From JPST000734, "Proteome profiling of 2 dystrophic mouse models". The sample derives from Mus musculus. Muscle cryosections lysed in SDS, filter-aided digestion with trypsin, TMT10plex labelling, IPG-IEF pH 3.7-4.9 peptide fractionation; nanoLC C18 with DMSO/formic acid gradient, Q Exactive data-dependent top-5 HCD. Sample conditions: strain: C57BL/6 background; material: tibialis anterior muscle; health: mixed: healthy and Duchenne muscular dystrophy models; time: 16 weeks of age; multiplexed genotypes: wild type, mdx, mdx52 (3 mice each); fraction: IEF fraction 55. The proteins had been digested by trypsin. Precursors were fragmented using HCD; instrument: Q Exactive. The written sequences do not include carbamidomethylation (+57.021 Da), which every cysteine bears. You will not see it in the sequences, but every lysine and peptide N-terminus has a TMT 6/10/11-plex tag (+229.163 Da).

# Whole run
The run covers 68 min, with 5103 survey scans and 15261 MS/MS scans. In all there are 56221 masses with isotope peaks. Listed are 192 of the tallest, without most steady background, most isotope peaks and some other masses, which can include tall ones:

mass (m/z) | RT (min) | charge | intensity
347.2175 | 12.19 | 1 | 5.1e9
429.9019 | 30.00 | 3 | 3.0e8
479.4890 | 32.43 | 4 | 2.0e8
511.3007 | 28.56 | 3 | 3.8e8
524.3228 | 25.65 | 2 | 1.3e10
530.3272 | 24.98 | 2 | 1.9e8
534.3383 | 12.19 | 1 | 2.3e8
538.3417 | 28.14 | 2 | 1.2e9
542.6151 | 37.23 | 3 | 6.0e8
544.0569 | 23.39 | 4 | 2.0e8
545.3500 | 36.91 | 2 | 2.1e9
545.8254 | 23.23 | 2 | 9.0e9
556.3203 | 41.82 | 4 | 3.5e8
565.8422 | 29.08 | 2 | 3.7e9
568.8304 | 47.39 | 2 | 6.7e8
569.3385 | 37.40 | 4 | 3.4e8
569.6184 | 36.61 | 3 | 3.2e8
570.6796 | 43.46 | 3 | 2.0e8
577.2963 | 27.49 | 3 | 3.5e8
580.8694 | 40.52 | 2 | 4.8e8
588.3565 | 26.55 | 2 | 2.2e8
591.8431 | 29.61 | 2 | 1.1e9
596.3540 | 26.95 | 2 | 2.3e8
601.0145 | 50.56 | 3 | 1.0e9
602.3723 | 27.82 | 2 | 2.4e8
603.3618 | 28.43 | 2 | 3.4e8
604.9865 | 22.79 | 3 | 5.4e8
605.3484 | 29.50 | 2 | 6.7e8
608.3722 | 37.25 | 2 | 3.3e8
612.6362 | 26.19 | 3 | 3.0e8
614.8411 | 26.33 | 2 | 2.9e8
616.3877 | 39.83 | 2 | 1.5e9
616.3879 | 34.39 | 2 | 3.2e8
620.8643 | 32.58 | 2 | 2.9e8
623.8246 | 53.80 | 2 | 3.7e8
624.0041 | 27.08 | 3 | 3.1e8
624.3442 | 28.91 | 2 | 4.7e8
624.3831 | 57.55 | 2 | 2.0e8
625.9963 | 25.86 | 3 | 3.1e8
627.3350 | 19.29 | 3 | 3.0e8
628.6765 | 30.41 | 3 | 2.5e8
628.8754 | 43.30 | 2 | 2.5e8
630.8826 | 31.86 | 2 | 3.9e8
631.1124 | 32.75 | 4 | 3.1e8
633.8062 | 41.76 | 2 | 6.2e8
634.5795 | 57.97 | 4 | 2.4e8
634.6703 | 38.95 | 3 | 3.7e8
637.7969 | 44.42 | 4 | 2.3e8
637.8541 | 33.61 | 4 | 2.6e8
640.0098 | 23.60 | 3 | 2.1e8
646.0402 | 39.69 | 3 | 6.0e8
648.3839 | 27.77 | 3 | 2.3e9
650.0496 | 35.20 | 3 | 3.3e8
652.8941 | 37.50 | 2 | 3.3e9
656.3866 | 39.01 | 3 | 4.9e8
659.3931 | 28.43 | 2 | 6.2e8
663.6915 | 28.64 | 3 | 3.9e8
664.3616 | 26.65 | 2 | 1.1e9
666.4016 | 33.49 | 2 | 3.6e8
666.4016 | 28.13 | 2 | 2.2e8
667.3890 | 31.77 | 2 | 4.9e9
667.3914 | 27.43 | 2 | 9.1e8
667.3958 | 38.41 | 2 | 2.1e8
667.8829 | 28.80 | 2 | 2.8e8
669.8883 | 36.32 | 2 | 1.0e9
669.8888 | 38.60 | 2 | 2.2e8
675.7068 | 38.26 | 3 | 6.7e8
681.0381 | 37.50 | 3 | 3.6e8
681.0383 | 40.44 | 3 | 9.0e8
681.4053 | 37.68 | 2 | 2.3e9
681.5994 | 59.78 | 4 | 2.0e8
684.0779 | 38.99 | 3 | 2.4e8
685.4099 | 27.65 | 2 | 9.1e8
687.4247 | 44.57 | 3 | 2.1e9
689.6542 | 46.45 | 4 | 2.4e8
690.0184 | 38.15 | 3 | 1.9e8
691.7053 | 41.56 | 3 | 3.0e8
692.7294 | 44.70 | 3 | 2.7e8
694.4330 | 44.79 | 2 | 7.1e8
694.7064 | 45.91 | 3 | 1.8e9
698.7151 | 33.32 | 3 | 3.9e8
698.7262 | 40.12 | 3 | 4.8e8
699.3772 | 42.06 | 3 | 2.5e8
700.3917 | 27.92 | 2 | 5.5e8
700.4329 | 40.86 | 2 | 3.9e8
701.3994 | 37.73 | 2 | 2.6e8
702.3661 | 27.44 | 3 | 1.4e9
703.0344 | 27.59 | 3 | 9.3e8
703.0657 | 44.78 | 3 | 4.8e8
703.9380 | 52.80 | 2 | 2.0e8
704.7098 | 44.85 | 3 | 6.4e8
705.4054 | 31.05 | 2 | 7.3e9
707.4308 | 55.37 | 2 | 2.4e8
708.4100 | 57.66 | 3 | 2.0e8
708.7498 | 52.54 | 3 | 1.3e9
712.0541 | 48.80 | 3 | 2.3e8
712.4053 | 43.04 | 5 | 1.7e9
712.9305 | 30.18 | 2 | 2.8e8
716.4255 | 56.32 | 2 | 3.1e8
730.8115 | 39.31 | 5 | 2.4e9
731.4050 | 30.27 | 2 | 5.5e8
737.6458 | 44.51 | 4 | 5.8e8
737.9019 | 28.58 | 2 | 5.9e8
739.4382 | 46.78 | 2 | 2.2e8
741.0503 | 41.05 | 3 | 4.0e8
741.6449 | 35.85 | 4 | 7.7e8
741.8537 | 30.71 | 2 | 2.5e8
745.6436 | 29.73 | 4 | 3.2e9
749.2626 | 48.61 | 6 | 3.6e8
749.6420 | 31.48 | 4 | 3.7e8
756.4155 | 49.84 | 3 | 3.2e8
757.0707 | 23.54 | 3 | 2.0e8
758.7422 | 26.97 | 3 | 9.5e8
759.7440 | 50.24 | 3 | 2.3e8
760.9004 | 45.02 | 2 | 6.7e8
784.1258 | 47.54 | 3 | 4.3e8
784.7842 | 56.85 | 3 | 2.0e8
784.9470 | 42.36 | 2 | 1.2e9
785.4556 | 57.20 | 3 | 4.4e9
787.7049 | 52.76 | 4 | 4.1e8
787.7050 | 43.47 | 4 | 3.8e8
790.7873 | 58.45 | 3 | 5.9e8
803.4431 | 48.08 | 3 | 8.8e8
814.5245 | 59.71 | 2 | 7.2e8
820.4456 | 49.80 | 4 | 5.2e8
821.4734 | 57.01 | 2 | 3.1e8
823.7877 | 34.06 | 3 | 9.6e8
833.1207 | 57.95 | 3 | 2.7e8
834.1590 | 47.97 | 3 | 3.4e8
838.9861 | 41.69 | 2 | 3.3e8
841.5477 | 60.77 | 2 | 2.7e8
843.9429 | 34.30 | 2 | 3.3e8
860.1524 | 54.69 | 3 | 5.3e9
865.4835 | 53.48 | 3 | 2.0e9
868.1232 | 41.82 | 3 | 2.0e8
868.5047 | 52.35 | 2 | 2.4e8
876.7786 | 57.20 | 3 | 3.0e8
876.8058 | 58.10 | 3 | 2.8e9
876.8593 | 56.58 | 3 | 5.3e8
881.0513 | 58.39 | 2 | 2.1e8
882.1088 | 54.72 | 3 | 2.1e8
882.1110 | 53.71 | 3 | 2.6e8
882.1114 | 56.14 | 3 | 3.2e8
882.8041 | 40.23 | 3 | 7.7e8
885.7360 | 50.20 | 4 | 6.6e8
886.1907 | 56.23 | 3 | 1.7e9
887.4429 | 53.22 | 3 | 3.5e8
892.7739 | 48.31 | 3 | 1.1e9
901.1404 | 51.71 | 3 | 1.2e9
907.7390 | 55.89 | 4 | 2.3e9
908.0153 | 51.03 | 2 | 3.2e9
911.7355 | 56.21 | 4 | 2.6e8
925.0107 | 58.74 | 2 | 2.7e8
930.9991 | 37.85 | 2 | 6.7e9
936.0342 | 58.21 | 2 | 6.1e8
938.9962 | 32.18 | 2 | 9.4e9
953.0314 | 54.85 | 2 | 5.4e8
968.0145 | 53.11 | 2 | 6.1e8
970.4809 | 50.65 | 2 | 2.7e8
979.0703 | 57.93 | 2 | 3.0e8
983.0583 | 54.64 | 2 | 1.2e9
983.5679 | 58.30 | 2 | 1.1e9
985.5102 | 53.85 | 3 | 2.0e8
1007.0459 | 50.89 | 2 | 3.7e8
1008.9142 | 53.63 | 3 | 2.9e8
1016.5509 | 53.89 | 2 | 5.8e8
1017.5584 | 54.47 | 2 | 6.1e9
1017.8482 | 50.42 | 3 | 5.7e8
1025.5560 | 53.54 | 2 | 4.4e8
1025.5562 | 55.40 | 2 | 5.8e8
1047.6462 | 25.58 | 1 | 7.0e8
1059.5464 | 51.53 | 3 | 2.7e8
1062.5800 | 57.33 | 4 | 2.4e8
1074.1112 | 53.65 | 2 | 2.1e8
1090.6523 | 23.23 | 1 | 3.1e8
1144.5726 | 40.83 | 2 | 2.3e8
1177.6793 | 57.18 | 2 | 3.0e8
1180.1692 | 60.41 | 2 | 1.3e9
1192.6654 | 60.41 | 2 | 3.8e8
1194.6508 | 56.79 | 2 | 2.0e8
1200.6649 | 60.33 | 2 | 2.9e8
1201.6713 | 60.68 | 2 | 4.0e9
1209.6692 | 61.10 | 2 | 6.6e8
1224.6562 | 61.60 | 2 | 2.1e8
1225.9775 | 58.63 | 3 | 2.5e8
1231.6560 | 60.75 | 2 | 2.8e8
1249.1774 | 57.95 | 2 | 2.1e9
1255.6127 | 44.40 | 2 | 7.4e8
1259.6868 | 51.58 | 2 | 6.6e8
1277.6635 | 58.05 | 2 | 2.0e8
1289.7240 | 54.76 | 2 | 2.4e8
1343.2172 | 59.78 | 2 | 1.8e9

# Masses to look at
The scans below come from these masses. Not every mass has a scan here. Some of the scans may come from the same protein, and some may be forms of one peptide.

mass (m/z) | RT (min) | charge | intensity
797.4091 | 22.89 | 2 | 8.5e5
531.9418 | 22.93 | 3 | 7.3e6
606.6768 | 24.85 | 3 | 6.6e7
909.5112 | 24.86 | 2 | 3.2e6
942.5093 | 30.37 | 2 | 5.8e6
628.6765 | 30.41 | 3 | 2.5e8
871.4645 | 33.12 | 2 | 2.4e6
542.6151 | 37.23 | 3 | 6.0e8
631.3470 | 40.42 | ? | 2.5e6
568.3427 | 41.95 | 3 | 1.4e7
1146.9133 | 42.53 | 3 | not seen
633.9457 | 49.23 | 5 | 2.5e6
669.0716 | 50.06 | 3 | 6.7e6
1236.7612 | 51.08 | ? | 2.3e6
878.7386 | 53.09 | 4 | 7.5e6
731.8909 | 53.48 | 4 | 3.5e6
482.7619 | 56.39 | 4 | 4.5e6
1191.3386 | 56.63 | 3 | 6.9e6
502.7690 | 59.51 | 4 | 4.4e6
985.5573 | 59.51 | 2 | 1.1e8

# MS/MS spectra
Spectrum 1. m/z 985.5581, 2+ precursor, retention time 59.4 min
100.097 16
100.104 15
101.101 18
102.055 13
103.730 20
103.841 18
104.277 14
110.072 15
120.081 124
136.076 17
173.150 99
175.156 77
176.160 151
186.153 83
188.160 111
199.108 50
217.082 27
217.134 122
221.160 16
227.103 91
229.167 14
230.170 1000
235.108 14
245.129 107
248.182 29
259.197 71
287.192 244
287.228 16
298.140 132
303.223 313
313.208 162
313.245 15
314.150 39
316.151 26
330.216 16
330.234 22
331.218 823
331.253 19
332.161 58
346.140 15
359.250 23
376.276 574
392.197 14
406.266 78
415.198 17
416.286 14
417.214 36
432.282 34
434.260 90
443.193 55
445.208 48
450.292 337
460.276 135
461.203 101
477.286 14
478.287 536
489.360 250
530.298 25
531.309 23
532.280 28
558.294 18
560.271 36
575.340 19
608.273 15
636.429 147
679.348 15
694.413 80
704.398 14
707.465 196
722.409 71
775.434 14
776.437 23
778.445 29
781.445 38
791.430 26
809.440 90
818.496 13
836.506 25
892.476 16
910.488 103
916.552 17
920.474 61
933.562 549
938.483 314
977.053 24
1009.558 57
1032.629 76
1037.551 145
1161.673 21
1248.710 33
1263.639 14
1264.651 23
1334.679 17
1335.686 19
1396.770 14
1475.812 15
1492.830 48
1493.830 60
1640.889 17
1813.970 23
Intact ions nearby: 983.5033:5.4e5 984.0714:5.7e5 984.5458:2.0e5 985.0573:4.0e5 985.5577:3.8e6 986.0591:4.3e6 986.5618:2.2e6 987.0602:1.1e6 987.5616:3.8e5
Plausible peptides:
1) TFPFSEVPEAFLK [99%]
What each peak is:
mz,ion
102.055,immonium E
120.081,immonium F
199.108,int. PE-CO
217.082,int. SE
217.134,int. FP-CO
227.103,int. PE
230.170,intact tag
235.108,int. FS
245.129,int. FP
298.140,int. PEA
303.223,a1+
314.150,int. PFS-H2O
316.151,int. SEV
331.218,b1+
332.161,int. PFS
359.250,y1-NH3+
376.276,y1+
392.197,int. FPF
445.208,int. PEAF
450.292,a2+
460.276,b2-H2O+
461.203,int. PFSE
478.287,b2+
489.360,y2+
558.294,int. PEAFL
560.271,int. PFSEV
575.340,b3+
636.429,y3+
694.413,a4+
704.398,b4-H2O+
707.465,y4+
722.409,b4+
781.445,a5+
791.430,b5-H2O+
809.440,b5+
818.496,y5-H2O+
836.506,y5+
910.488,a6+
920.474,b6-H2O+
933.562,y6+
938.483,b6+
1009.558,a7+
1032.629,y7+
1037.551,b7+
1161.673,y8+
1248.710,y9+
1263.639,b9+
1334.679,b10+
1335.686,b10+ 13C
1475.812,y11-NH3+
1492.830,y11+
1493.830,y11+ 13C

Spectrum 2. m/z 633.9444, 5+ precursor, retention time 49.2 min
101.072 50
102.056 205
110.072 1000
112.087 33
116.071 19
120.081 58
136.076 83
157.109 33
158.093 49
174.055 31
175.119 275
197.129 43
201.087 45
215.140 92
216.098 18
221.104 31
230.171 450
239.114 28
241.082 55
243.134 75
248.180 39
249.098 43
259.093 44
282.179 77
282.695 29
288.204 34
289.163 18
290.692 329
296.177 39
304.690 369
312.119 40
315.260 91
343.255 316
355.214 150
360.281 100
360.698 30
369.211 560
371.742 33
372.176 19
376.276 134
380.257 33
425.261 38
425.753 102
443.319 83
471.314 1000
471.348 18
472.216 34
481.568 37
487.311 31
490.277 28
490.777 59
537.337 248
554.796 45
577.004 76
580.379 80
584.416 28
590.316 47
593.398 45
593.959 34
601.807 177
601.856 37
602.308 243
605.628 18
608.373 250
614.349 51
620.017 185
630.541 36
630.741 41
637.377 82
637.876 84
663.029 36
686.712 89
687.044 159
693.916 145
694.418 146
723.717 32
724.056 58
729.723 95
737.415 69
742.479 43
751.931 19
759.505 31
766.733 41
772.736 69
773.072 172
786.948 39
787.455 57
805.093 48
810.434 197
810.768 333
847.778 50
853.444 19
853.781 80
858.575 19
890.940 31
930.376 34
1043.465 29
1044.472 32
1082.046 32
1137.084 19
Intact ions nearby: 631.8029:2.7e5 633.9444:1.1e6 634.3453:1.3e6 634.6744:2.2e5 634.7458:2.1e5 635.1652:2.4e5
Plausible peptides:
1) IQHELEEAEERADIAESQVNKLR [50%]
2) LQHELEEAEERADIAESQVNKLR [50%]
These differ only by I and L, which have the same mass.
What each peak is under the best match:
mz,ion
101.072,immonium Q
102.056,immonium E
110.072,immonium H
112.087,immonium R-NH3
157.109,y1-H2O+
158.093,y1-NH3+
175.119,y1+
201.087,int. EA
215.140,int. EL-CO
216.098,int. SQ
230.171,intact tag
241.082,int. EE-H2O
243.134,int. EL
259.093,int. EE
288.204,y2+
296.177,b3-NH3++
304.690,b3++
315.260,a1+
343.255,b1+
360.698,b4-NH3++
369.211,b4++
371.742,y4-NH3++
372.176,int. ELE
380.257,y4++
425.753,b5++
443.319,a2+
471.314,b2+
471.348,int. KL
472.216,int. ERAD
490.277,b6++
537.337,y7++
554.796,b7++
577.004,y13+++
580.379,a3+
590.316,b8++
593.959,b13+++
601.856,y8++
608.373,b3+
620.017,y14+++
630.541,p-NH3^5
630.741,p-NH3^5 13C
637.377,y9++
637.876,y9++ 13C
663.029,y15+++
686.712,y16+++
687.044,y16+++ 13C
693.916,y10++
694.418,y10++ 13C
729.723,y17+++
737.415,b4+
742.479,y4-NH3+
759.505,y4+
772.736,y18+++
773.072,y18+++ 13C
786.948,y12++
787.455,y12++ 13C
810.434,y19+++
810.768,y19+++ 13C
853.444,y20+++
858.575,y5+

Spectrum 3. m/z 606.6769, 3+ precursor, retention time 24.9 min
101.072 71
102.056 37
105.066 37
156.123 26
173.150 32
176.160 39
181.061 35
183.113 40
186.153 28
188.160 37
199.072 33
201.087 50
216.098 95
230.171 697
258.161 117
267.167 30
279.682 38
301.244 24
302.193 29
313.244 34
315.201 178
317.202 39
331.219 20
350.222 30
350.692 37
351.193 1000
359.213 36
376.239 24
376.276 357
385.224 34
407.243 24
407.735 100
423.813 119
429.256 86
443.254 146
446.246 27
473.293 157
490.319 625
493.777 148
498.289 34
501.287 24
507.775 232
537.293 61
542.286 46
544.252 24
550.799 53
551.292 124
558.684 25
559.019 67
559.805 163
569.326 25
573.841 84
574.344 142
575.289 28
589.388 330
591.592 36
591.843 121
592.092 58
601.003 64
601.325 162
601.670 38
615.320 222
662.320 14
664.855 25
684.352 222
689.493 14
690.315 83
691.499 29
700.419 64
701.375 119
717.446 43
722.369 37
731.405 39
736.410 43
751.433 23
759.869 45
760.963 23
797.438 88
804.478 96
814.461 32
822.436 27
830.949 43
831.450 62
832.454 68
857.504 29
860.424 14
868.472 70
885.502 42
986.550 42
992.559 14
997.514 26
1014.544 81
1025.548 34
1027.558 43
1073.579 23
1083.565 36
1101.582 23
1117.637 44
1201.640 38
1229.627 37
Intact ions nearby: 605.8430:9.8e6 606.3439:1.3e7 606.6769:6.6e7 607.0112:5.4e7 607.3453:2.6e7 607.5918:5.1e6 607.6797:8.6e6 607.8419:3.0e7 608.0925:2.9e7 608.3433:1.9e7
Plausible peptides:
1) ERADIAESQVNK [99%]
What each peak is:
mz,ion
101.072,immonium Q
102.056,immonium E
201.087,int. AE
216.098,int. SQ
230.171,intact tag
258.161,b2++
331.219,a1+
351.193,b4++
359.213,b1+
376.276,y1+
407.735,b5++
443.254,b6++
473.293,y2-NH3+
490.319,y2+
493.777,y7-H2O++
498.289,b2-NH3+
507.775,b7++
542.286,b8-H2O++
551.292,b8++
569.326,b3-NH3+
589.388,y3+
601.003,p-NH3+++
615.320,b9++
664.855,b10++
684.352,b4-NH3+
700.419,y4-NH3+
701.375,b4+
717.446,y4+
797.438,b5-NH3+
804.478,y5+
814.461,b5+
857.504,a6+
868.472,b6-NH3+
885.502,b6+
986.550,y7-H2O+
997.514,b7-NH3+
1014.544,b7+
1073.579,a8+
1083.565,b8-H2O+
1101.582,b8+
1117.637,y8+
1201.640,a9+
1229.627,b9+

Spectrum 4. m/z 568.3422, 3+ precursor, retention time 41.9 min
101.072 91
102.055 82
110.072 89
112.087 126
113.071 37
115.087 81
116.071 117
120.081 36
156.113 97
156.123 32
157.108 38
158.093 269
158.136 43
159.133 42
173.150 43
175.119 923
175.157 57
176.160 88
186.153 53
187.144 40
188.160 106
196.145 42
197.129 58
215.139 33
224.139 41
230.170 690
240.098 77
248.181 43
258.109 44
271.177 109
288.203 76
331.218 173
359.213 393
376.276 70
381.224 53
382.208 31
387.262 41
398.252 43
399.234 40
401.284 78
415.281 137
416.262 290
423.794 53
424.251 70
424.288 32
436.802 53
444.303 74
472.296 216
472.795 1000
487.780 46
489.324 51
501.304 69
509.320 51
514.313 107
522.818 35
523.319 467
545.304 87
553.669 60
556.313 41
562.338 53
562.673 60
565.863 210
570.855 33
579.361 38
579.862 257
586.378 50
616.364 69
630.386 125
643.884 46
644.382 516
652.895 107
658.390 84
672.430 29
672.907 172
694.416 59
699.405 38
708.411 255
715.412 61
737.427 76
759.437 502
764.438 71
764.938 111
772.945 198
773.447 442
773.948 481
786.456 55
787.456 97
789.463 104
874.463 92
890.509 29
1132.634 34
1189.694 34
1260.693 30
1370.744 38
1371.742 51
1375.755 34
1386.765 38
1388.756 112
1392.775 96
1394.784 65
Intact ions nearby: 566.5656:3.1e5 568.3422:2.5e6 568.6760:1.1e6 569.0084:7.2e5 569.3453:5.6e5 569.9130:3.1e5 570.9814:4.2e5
Plausible peptides:
1) EIKDTIEQLR [99%]
What each peak is:
mz,ion
101.072,immonium Q
102.055,immonium E
112.087,immonium R-NH3
157.108,y1-H2O+
158.093,y1-NH3+
175.119,y1+
187.144,int. TI-CO
197.129,int. TI-H2O
215.139,int. TI
230.170,intact tag
240.098,int. EQ-H2O
258.109,int. EQ
271.177,y2-NH3+
288.203,y2+
331.218,a1+
359.213,b1+
398.252,y3-H2O+
399.234,y3-NH3+
415.281,b3++
416.262,y3+
444.303,a2+
472.296,b2+
472.795,b4++
514.313,b5-H2O++
523.319,b5++
545.304,y4+
562.338,p-H2O+++
562.673,p-H2O+++ 13C
570.855,b6-H2O++
579.862,b6++
586.378,int. IKD
616.364,y8++
644.382,b7++
658.390,y5+
672.907,y9++
699.405,b8-H2O++
708.411,b8++
759.437,y6+
874.463,y7+

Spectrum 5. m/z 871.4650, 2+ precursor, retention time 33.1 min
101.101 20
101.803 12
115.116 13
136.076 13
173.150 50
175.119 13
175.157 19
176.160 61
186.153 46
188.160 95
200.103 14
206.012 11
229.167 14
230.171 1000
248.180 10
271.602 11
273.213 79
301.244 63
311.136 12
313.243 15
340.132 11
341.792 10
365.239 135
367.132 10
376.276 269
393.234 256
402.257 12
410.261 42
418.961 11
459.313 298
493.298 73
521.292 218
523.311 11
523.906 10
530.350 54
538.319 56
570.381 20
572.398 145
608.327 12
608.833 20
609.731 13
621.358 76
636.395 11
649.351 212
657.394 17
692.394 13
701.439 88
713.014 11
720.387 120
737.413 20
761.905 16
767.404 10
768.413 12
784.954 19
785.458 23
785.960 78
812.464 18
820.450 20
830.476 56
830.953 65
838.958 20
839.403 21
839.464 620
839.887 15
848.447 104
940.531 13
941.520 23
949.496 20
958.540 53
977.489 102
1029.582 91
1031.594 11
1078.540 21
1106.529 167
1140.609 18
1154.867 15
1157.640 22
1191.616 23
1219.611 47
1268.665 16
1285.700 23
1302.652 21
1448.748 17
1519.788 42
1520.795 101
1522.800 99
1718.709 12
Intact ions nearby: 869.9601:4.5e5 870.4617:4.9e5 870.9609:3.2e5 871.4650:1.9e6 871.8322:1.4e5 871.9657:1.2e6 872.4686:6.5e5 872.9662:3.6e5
Plausible peptides:
1) YQQAQEEIM[Oxidation]K [99%]
What each peak is:
mz,ion
136.076,immonium Y
230.171,intact tag
365.239,a1+
376.276,y1+
393.234,b1+
459.313,y2-CH4SO+
493.298,a2+
521.292,b2+
523.311,y2+
572.398,y3-CH4SO+
621.358,a3+
636.395,y3+
649.351,b3+
692.394,a4+
701.439,y4-CH4SO+
720.387,b4+
820.450,a5+
839.464,p-CH4SO++
848.447,b5+
949.496,a6+
958.540,y6-CH4SO+
977.489,b6+
1029.582,y7-CH4SO+
1078.540,a7+
1106.529,b7+
1157.640,y8-CH4SO+
1191.616,a8+
1219.611,b8+
1285.700,y9-CH4SO+
1302.652,b9-CH4SO+

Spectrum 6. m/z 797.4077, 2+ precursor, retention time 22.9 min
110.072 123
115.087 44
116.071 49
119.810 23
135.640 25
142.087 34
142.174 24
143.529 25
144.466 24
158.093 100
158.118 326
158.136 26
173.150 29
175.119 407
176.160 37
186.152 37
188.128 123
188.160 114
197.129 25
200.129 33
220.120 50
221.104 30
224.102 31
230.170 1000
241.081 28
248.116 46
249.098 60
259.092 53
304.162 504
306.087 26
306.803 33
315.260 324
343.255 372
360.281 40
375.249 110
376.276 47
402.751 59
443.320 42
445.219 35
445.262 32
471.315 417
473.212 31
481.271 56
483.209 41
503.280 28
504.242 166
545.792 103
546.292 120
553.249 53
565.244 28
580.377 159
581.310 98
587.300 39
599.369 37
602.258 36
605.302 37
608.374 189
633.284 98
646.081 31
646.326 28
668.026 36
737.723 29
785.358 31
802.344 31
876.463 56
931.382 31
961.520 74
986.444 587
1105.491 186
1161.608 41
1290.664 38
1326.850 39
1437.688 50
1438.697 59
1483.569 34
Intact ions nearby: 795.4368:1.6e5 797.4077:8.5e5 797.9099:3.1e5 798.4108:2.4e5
Plausible peptides:
1) IQHE[Dehydrated]LEEAEER [30%]
2) LQHE[Dehydrated]LEEAEER [30%]
3) IQHELE[Dehydrated]EAEER [30%]
What each peak is under the best match:
mz,ion
110.072,immonium H
158.093,y1-NH3+
175.119,y1+
221.104,int. HE[Dehydrated]-CO
230.170,intact tag
241.081,int. EE-H2O
249.098,int. HE[Dehydrated]
259.092,int. EE
304.162,y2+
315.260,a1+
343.255,b1+
443.320,a2+
471.315,b2+
481.271,b6++
483.209,int. E[Dehydrated]LEE
504.242,y4+
545.792,b7++
546.292,b7++ 13C
553.249,y9-H2O++
580.377,a3+
581.310,b8++
608.374,b3+
633.284,y5+
986.444,y8+
1105.491,y9-H2O+
1161.608,b8+
1290.664,b9+

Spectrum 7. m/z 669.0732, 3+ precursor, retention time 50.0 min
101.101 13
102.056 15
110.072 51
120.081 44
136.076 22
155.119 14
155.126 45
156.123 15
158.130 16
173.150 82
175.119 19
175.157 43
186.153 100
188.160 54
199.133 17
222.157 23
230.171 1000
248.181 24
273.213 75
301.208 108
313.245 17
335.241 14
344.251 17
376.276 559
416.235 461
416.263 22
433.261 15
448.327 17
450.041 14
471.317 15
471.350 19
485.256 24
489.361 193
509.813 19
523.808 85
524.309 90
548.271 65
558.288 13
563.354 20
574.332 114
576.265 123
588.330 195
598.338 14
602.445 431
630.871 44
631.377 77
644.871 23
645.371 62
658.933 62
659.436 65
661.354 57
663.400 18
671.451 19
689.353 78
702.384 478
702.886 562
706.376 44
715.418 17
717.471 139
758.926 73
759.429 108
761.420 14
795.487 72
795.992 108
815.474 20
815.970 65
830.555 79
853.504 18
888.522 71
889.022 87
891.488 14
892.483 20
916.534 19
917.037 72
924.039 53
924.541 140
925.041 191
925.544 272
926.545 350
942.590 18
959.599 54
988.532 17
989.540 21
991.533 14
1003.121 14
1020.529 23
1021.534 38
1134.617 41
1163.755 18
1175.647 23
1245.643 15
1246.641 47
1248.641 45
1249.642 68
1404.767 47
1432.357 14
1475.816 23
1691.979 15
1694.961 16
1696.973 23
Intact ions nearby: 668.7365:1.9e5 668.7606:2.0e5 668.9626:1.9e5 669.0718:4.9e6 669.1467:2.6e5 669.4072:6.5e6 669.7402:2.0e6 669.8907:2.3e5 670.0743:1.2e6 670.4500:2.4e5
Plausible peptides:
1) ADCIKEIDLLK [99%]
What each peak is:
mz,ion
102.056,immonium E
230.171,intact tag
273.213,a1+
301.208,b1+
376.276,y1+
416.235,b2+
471.350,y2-H2O+
489.361,y2+
523.808,b5++
524.309,b5++ 13C
548.271,a3+
576.265,b3+
588.330,b6++
602.445,y3+
631.377,int. CIK
644.871,b7++
658.933,y7++
659.436,y7++ 13C
661.354,a4+
663.400,p-NH3+++
689.353,b4+
702.384,b8++
702.886,b8++ 13C
715.418,int. KEID
717.471,y4+
758.926,b9++
759.429,b9++ 13C
795.487,y9++
795.992,y9++ 13C
815.474,b10++
830.555,y5+
959.599,y6+
1175.647,b6+

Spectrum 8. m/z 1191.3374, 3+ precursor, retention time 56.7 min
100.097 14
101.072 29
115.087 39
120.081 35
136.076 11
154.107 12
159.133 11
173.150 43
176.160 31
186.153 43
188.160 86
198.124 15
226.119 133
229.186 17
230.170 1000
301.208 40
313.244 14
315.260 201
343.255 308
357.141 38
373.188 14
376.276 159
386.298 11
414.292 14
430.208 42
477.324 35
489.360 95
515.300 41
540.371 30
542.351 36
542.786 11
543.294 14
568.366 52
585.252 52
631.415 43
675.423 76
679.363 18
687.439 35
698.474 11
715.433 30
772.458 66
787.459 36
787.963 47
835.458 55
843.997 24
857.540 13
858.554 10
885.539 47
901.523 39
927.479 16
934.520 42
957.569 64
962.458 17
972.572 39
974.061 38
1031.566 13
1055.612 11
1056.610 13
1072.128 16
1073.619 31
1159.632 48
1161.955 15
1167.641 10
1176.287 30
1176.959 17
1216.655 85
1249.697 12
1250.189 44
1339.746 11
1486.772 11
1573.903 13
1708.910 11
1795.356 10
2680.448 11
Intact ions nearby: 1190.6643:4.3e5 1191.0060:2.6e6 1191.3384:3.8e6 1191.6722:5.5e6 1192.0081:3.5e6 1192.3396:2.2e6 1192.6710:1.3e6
Plausible peptides:
1) LPQFGISTPGSDLDINIKGPQVCGELK via the M+1 peak [98%]
What each peak is:
mz,ion
101.072,immonium Q
120.081,immonium F
198.124,int. PQ-CO
226.119,int. PQ
230.170,intact tag
315.260,a1+
343.255,b1+
357.141,int. PGSD
373.188,int. PQF
376.276,y1+
430.208,int. PQFG
489.360,y2+
540.371,a3+
543.294,int. PQFGI
568.366,b3+
585.252,int. PGSDLD
675.423,y4+
687.439,a4+
698.474,int. INIK
715.433,b4+
772.458,b5+
787.459,y10++
787.963,y10++ 13C
835.458,y5+
843.997,y11++
857.540,a6+
885.539,b6+
934.520,y6+
957.569,y13++
972.572,b7+
1055.612,b8-H2O+
1056.610,b8-H2O+ 13C
1073.619,b8+
1159.632,y8+
1216.655,y9+
1249.697,y19++
1250.189,y19++ 13C
1573.903,y10+

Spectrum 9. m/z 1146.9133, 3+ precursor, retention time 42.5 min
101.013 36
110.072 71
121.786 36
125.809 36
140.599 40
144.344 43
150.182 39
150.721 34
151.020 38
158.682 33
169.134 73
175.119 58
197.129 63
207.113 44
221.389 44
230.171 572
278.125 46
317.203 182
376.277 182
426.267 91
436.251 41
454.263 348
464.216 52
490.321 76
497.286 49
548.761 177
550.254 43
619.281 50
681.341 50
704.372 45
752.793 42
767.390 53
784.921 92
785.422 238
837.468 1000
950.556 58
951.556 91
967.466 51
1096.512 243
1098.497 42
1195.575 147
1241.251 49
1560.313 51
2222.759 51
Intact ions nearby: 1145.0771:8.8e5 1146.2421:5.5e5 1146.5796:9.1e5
Plausible peptides:
1) SHPSEAEEVPVSFDQPPEGTHLPSYNK via the M+2 peak [90%]
What each peak is:
mz,ion
110.072,immonium H
169.134,int. VP-CO
197.129,int. VP
230.171,intact tag
317.203,b1+
376.277,y1+
426.267,a2+
436.251,b2-H2O+
454.263,b2+
490.321,y2+
548.761,b8++
619.281,int. PPEGTH
767.390,b5+
784.921,y12++
785.422,y12++ 13C
837.468,y5+
950.556,y6+
951.556,y6+ 13C
967.466,b7+
1096.512,b8+
1195.575,b9+

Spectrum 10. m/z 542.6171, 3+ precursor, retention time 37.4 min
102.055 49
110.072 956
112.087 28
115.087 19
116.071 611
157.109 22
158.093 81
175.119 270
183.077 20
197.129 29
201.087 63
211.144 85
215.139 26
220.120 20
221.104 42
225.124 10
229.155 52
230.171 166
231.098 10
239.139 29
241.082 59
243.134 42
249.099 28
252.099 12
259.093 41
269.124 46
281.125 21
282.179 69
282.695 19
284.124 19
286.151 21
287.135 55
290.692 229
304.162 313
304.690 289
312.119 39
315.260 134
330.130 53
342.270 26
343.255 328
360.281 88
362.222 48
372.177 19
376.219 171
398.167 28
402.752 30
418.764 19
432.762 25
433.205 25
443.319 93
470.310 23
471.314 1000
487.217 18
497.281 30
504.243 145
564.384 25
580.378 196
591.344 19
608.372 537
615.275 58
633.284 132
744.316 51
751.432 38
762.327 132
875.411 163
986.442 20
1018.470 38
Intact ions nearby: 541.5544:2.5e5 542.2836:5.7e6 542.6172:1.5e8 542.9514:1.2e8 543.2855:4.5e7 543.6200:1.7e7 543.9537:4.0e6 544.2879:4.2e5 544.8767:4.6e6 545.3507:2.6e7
Plausible peptides:
1) IQHE[Methyl]LEEAEER [45%]
2) LQHE[Methyl]LEEAEER [45%]
These differ only by I and L, which have the same mass.
What each peak is under the best match:
mz,ion
102.055,immonium E
110.072,immonium H
112.087,immonium R-NH3
157.109,y1-H2O+
158.093,y1-NH3+
175.119,y1+
183.077,int. EA-H2O
201.087,int. EA
215.139,int. LE-CO
225.124,int. LE-H2O
230.171,intact tag
231.098,int. EE-CO
241.082,int. EE-H2O
243.134,int. LE
259.093,int. EE
281.125,int. HE[Methyl]
286.151,y2-H2O+
287.135,y2-NH3+
304.162,y2+
304.690,b3++
312.119,int. EEA-H2O
315.260,a1+
330.130,int. EEA
343.255,b1+
372.177,int. LEE
376.219,b4++
432.762,b5++
433.205,y3+
443.319,a2+
471.314,b2+
487.217,y4-NH3+
497.281,b6++
504.243,y4+
580.378,a3+
591.344,b3-NH3+
608.372,b3+
615.275,y5-H2O+
633.284,y5+
744.316,y6-H2O+
751.432,b4+
762.327,y6+
875.411,y7+
1018.470,y8+

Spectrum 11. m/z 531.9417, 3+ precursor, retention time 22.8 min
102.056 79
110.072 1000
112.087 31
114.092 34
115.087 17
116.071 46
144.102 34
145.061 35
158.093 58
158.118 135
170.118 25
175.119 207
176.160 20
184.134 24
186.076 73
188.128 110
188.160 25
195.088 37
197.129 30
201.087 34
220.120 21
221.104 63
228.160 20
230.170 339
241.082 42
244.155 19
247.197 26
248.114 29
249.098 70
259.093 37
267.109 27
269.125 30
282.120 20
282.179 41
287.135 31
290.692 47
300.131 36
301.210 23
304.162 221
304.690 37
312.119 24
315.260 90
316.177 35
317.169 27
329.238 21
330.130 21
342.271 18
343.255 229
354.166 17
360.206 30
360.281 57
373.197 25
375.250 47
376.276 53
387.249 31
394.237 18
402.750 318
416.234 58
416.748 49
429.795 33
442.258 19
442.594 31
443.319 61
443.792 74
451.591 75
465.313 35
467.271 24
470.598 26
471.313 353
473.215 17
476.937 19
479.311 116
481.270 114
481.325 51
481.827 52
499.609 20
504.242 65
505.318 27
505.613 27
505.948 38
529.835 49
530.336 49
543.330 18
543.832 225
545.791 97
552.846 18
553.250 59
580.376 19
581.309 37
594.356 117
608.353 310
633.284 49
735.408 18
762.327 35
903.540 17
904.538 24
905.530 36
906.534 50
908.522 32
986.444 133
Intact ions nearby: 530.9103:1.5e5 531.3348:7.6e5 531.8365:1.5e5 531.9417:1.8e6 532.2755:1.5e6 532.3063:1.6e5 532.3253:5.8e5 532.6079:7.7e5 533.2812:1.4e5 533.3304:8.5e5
Plausible peptides:
1) IQHE[Dehydrated]LEEAEER [45%]
2) LQHE[Dehydrated]LEEAEER [45%]
These differ only by I and L, which have the same mass.
What each peak is under the best match:
mz,ion
102.056,immonium E
110.072,immonium H
112.087,immonium R-NH3
158.093,y1-NH3+
175.119,y1+
201.087,int. EA
221.104,int. HE[Dehydrated]-CO
230.170,intact tag
241.082,int. EE-H2O
249.098,int. HE[Dehydrated]
259.093,int. EE
287.135,y2-NH3+
304.162,y2+
304.690,b3++
312.119,int. EEA-H2O
315.260,a1+
330.130,int. EEA
343.255,b1+
354.166,int. E[Dehydrated]LE
360.206,b4++
416.748,b5++
443.319,a2+
471.313,b2+
481.270,b6++
504.242,y4+
545.791,b7++
553.250,y9-H2O++
580.376,a3+
581.309,b8++
633.284,y5+
762.327,y6+
986.444,y8+

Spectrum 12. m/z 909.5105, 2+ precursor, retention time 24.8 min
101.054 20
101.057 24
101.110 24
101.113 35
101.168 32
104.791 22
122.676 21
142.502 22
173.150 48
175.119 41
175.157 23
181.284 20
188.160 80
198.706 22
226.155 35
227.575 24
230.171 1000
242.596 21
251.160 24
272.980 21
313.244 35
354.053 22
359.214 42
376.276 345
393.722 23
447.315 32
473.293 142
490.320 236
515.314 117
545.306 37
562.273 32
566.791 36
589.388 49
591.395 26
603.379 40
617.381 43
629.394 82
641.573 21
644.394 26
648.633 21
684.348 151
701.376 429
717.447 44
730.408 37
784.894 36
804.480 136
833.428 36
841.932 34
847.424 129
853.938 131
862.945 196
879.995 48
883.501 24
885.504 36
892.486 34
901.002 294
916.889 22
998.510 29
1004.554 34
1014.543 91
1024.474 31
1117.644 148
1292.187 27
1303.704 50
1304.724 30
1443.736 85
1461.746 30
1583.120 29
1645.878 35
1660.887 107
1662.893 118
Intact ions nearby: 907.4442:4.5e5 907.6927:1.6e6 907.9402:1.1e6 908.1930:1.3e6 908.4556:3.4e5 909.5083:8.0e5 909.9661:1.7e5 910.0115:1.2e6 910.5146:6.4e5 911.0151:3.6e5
Same neutral mass as scan 3, at another charge and at about the same time. Shared peaks include scan 3's b6+, b7+, y1+, y2+, y3+, y4+, y5+ and y8+.
Plausible peptides:
1) ERADIAESQVNK [99%]
What each peak is:
mz,ion
230.171,intact tag
359.214,b1+
376.276,y1+
473.293,y2-NH3+
490.320,y2+
515.314,b2+
589.388,y3+
684.348,b4-NH3+
701.376,b4+
717.447,y4+
730.408,y11++
804.480,y5+
885.504,b6+
901.002,p-NH3++
1004.554,y7+
1014.543,b7+
1117.644,y8+
1303.704,y10+

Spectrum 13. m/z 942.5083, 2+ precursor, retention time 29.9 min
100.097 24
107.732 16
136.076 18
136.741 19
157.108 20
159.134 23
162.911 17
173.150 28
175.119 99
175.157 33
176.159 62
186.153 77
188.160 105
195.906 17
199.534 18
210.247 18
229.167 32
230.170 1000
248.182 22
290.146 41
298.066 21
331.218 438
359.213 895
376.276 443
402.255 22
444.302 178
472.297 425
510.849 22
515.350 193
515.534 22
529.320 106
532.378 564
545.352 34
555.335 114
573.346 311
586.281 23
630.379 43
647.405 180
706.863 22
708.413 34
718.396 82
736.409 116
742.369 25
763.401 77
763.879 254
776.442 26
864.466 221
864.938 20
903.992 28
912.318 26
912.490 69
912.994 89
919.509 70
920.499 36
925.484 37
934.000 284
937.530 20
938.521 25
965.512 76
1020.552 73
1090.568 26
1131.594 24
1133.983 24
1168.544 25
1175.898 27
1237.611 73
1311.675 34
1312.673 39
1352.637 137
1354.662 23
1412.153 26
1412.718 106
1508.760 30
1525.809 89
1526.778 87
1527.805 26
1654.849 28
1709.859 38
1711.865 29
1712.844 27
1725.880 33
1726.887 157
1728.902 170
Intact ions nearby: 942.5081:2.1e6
Plausible peptides:
1) ELTYQTE[Methyl]EDRK [90%]
What each peak is:
mz,ion
136.076,immonium Y
230.170,intact tag
331.218,a1+
359.213,b1+
376.276,y1+
444.302,a2+
472.297,b2+
515.350,y2-NH3+
532.378,y2+
545.352,a3+
555.335,b3-H2O+
573.346,b3+
630.379,y3-NH3+
647.405,y3+
706.863,y9++
708.413,a4+
718.396,b4-H2O+
736.409,b4+
763.401,y10++
776.442,y4+
864.466,b5+
919.509,y5+
934.000,p-NH3++
965.512,b6+
1020.552,y6+
1090.568,b7-H2O+
1131.594,y7-NH3+
1237.611,b8+
1311.675,y8+
1312.673,y8+ 13C
1352.637,b9+
1412.718,y9+
1525.809,y10+

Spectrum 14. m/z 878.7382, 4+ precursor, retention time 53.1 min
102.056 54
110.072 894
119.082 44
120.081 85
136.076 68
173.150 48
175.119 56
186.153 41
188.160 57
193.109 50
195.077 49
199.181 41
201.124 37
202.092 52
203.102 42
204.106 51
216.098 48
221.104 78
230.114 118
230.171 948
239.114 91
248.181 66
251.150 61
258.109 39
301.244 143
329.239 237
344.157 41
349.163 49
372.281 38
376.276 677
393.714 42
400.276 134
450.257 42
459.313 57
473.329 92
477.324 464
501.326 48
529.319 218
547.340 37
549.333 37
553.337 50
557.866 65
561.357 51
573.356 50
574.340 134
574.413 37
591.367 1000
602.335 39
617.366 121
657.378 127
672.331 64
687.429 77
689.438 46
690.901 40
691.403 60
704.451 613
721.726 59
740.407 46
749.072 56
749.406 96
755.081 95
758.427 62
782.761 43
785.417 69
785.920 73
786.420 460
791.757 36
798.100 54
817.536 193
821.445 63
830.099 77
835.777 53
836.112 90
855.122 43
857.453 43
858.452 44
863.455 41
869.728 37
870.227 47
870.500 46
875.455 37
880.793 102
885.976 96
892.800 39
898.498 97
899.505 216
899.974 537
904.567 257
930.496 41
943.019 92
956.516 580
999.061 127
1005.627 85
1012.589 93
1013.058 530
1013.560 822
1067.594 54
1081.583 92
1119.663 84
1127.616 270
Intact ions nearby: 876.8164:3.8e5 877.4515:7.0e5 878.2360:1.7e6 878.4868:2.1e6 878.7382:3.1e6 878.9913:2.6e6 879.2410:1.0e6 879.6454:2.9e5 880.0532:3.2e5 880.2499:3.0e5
Plausible peptides:
1) VAEQELLDASERVQ[Deamidated]LLHTQNTSLINTK via the M+2 peak [90%]
What each peak is:
mz,ion
102.056,immonium E
110.072,immonium H
201.124,int. SL
216.098,int. NT
221.104,int. HT-H2O
230.114,int. TQ
230.171,intact tag
239.114,int. HT
251.150,int. LH
258.109,int. EQ
301.244,a1+
329.239,b1+
344.157,int. TQN
372.281,a2+
376.276,y1+
400.276,b2+
459.313,y2-H2O+
477.324,y2+
501.326,a3+
529.319,b3+
573.356,y3-H2O+
574.340,y3-NH3+
591.367,y3+
657.378,b4+
687.429,y4-NH3+
704.451,y4+
755.081,b18+++
758.427,a5+
785.920,b12++
786.420,b5+
817.536,y5+
835.777,b20+++
836.112,b20+++ 13C
899.505,b6+
899.974,b14++
904.567,y6+
956.516,b15++
1012.589,b7+
1013.058,b16++
1013.560,b16++ 13C
1081.583,b17++
1119.663,y8+
1127.616,b8+

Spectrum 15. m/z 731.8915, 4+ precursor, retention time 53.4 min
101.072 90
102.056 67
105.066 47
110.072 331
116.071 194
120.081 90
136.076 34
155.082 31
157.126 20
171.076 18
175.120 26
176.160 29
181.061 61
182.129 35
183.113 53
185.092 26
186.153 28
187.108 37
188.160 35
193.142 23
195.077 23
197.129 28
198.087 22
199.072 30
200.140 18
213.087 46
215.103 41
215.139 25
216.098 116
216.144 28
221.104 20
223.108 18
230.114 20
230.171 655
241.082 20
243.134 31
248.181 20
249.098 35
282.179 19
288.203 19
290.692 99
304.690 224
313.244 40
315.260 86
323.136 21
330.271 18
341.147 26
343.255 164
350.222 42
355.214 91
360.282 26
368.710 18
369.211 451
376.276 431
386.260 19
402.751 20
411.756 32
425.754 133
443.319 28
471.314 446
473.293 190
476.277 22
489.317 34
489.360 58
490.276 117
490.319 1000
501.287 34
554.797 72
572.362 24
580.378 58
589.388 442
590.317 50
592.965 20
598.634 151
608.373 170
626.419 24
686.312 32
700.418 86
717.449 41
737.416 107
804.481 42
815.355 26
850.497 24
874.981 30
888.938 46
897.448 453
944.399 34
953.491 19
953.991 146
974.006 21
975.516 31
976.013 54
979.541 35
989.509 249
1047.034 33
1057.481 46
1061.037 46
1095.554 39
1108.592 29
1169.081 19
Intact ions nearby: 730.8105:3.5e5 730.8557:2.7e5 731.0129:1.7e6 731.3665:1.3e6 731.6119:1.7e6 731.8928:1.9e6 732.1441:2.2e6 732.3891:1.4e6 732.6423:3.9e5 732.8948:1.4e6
Plausible peptides:
1) IQHELEEAE[Methyl]ERADIAE[Methyl]SQVNK [25%]
2) LQHELEEAE[Methyl]ERADIAE[Methyl]SQVNK [25%]
3) IQHELEEAEE[Methyl]RADIAE[Methyl]SQVNK [25%]
4) IQHELEEAEERAD[Methyl]IAE[Methyl]SQVNK [10%]
What each peak is under the best match:
mz,ion
101.072,immonium Q
102.056,immonium E
110.072,immonium H
187.108,int. AE[Methyl]-CO
198.087,int. SQ-H2O
215.103,int. AE[Methyl]
215.139,int. EL-CO
216.098,int. SQ
230.171,intact tag
243.134,int. EL
304.690,b3++
315.260,a1+
343.255,b1+
369.211,b4++
376.276,y1+
425.754,b5++
443.319,a2+
471.314,b2+
473.293,y2-NH3+
490.276,b6++
490.319,y2+
554.797,b7++
572.362,y3-NH3+
580.378,a3+
589.388,y3+
590.317,b8++
598.634,b13+++
608.373,b3+
700.418,y4-NH3+
717.449,y4+
737.416,b4+
804.481,y5+
850.497,b5+
888.938,b13-NH3++
897.448,b13++
953.991,b14++
975.516,p+++
979.541,b6+
989.509,b15++
1061.037,b16++
1095.554,b17-H2O++
1108.592,b7+

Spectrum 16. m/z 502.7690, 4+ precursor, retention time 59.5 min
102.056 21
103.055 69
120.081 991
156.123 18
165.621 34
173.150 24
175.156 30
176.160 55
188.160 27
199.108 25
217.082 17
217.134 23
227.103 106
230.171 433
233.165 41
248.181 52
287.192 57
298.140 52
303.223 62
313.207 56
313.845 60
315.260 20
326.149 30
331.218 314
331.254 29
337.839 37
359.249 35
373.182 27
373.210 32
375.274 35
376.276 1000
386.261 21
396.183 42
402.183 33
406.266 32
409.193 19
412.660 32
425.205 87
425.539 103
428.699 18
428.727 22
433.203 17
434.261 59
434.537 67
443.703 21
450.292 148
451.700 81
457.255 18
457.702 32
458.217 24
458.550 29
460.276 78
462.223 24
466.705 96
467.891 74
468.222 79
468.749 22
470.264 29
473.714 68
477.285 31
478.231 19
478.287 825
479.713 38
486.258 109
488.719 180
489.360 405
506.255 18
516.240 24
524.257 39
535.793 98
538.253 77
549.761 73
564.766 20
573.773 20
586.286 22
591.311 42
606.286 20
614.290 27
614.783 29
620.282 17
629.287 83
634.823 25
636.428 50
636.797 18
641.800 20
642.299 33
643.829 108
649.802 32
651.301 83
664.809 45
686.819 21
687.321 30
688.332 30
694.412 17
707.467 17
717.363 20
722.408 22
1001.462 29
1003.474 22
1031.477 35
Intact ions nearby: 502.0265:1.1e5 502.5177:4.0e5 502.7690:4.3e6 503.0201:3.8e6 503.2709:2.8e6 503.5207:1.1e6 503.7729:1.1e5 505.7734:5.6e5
Plausible peptides: not identified

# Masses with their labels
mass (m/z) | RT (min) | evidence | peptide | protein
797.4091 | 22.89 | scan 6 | IQHE[Dehydrated]LEEAEER (site uncertain) | Myh4 (or a close relative)
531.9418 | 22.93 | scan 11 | IQHE[Dehydrated]LEEAEER (I or L uncertain) | Myh4 (or a close relative)
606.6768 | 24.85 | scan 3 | ERADIAESQVNK | Myh4 (or a close relative)
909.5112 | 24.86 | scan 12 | ERADIAESQVNK | Myh4 (or a close relative)
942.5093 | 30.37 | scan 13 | ELTYQTE[Methyl]EDRK | Myh4 (or a close relative)
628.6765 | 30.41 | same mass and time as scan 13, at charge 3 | ELTYQTE[Methyl]EDRK | Myh4 (or a close relative)
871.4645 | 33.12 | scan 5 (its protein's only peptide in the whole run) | YQQAQEEIM[Oxidation]K | Rai14 (rests on one peptide)
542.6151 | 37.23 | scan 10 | IQHE[Methyl]LEEAEER (I or L uncertain) | Myh4 (or a close relative)
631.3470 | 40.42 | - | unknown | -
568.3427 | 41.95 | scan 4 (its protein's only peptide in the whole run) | EIKDTIEQLR | Dnajc28 (rests on one peptide)
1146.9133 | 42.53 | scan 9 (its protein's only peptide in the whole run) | SHPSEAEEVPVSFDQPPEGTHLPSYNK via the M+2 peak | Rcsd1 (rests on one peptide)
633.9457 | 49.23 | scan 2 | IQHELEEAEERADIAESQVNKLR (I or L uncertain) | Myh4 (or a close relative)
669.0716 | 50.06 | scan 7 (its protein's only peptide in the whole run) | ADCIKEIDLLK | Nek7 (rests on one peptide)
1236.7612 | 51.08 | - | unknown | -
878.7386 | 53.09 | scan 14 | VAEQELLDASERVQ[Deamidated]LLHTQNTSLINTK via the M+2 peak | Myh4
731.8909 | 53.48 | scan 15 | IQHELEEAE[Methyl]ERADIAE[Methyl]SQVNK (site uncertain) | Myh4 (or a close relative)
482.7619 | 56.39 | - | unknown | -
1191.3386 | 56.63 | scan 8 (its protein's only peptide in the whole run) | LPQFGISTPGSDLDINIKGPQVCGELK via the M+1 peak | Ahnak (rests on one peptide)
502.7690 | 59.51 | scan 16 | unknown | -
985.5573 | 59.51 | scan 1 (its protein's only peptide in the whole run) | TFPFSEVPEAFLK | Rtn4ip1 (rests on one peptide)

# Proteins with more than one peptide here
- Scans 2, 3, 6, 10, 11, 12, 13, 14 and 15: 6 peptides of Myosin-4 (Myh4, Q5SX39). These scans cover residues 1705-1731, 1853-1863 and 1903-1925 of its 1939 residues. 5 of the peptides could also come from a close relative.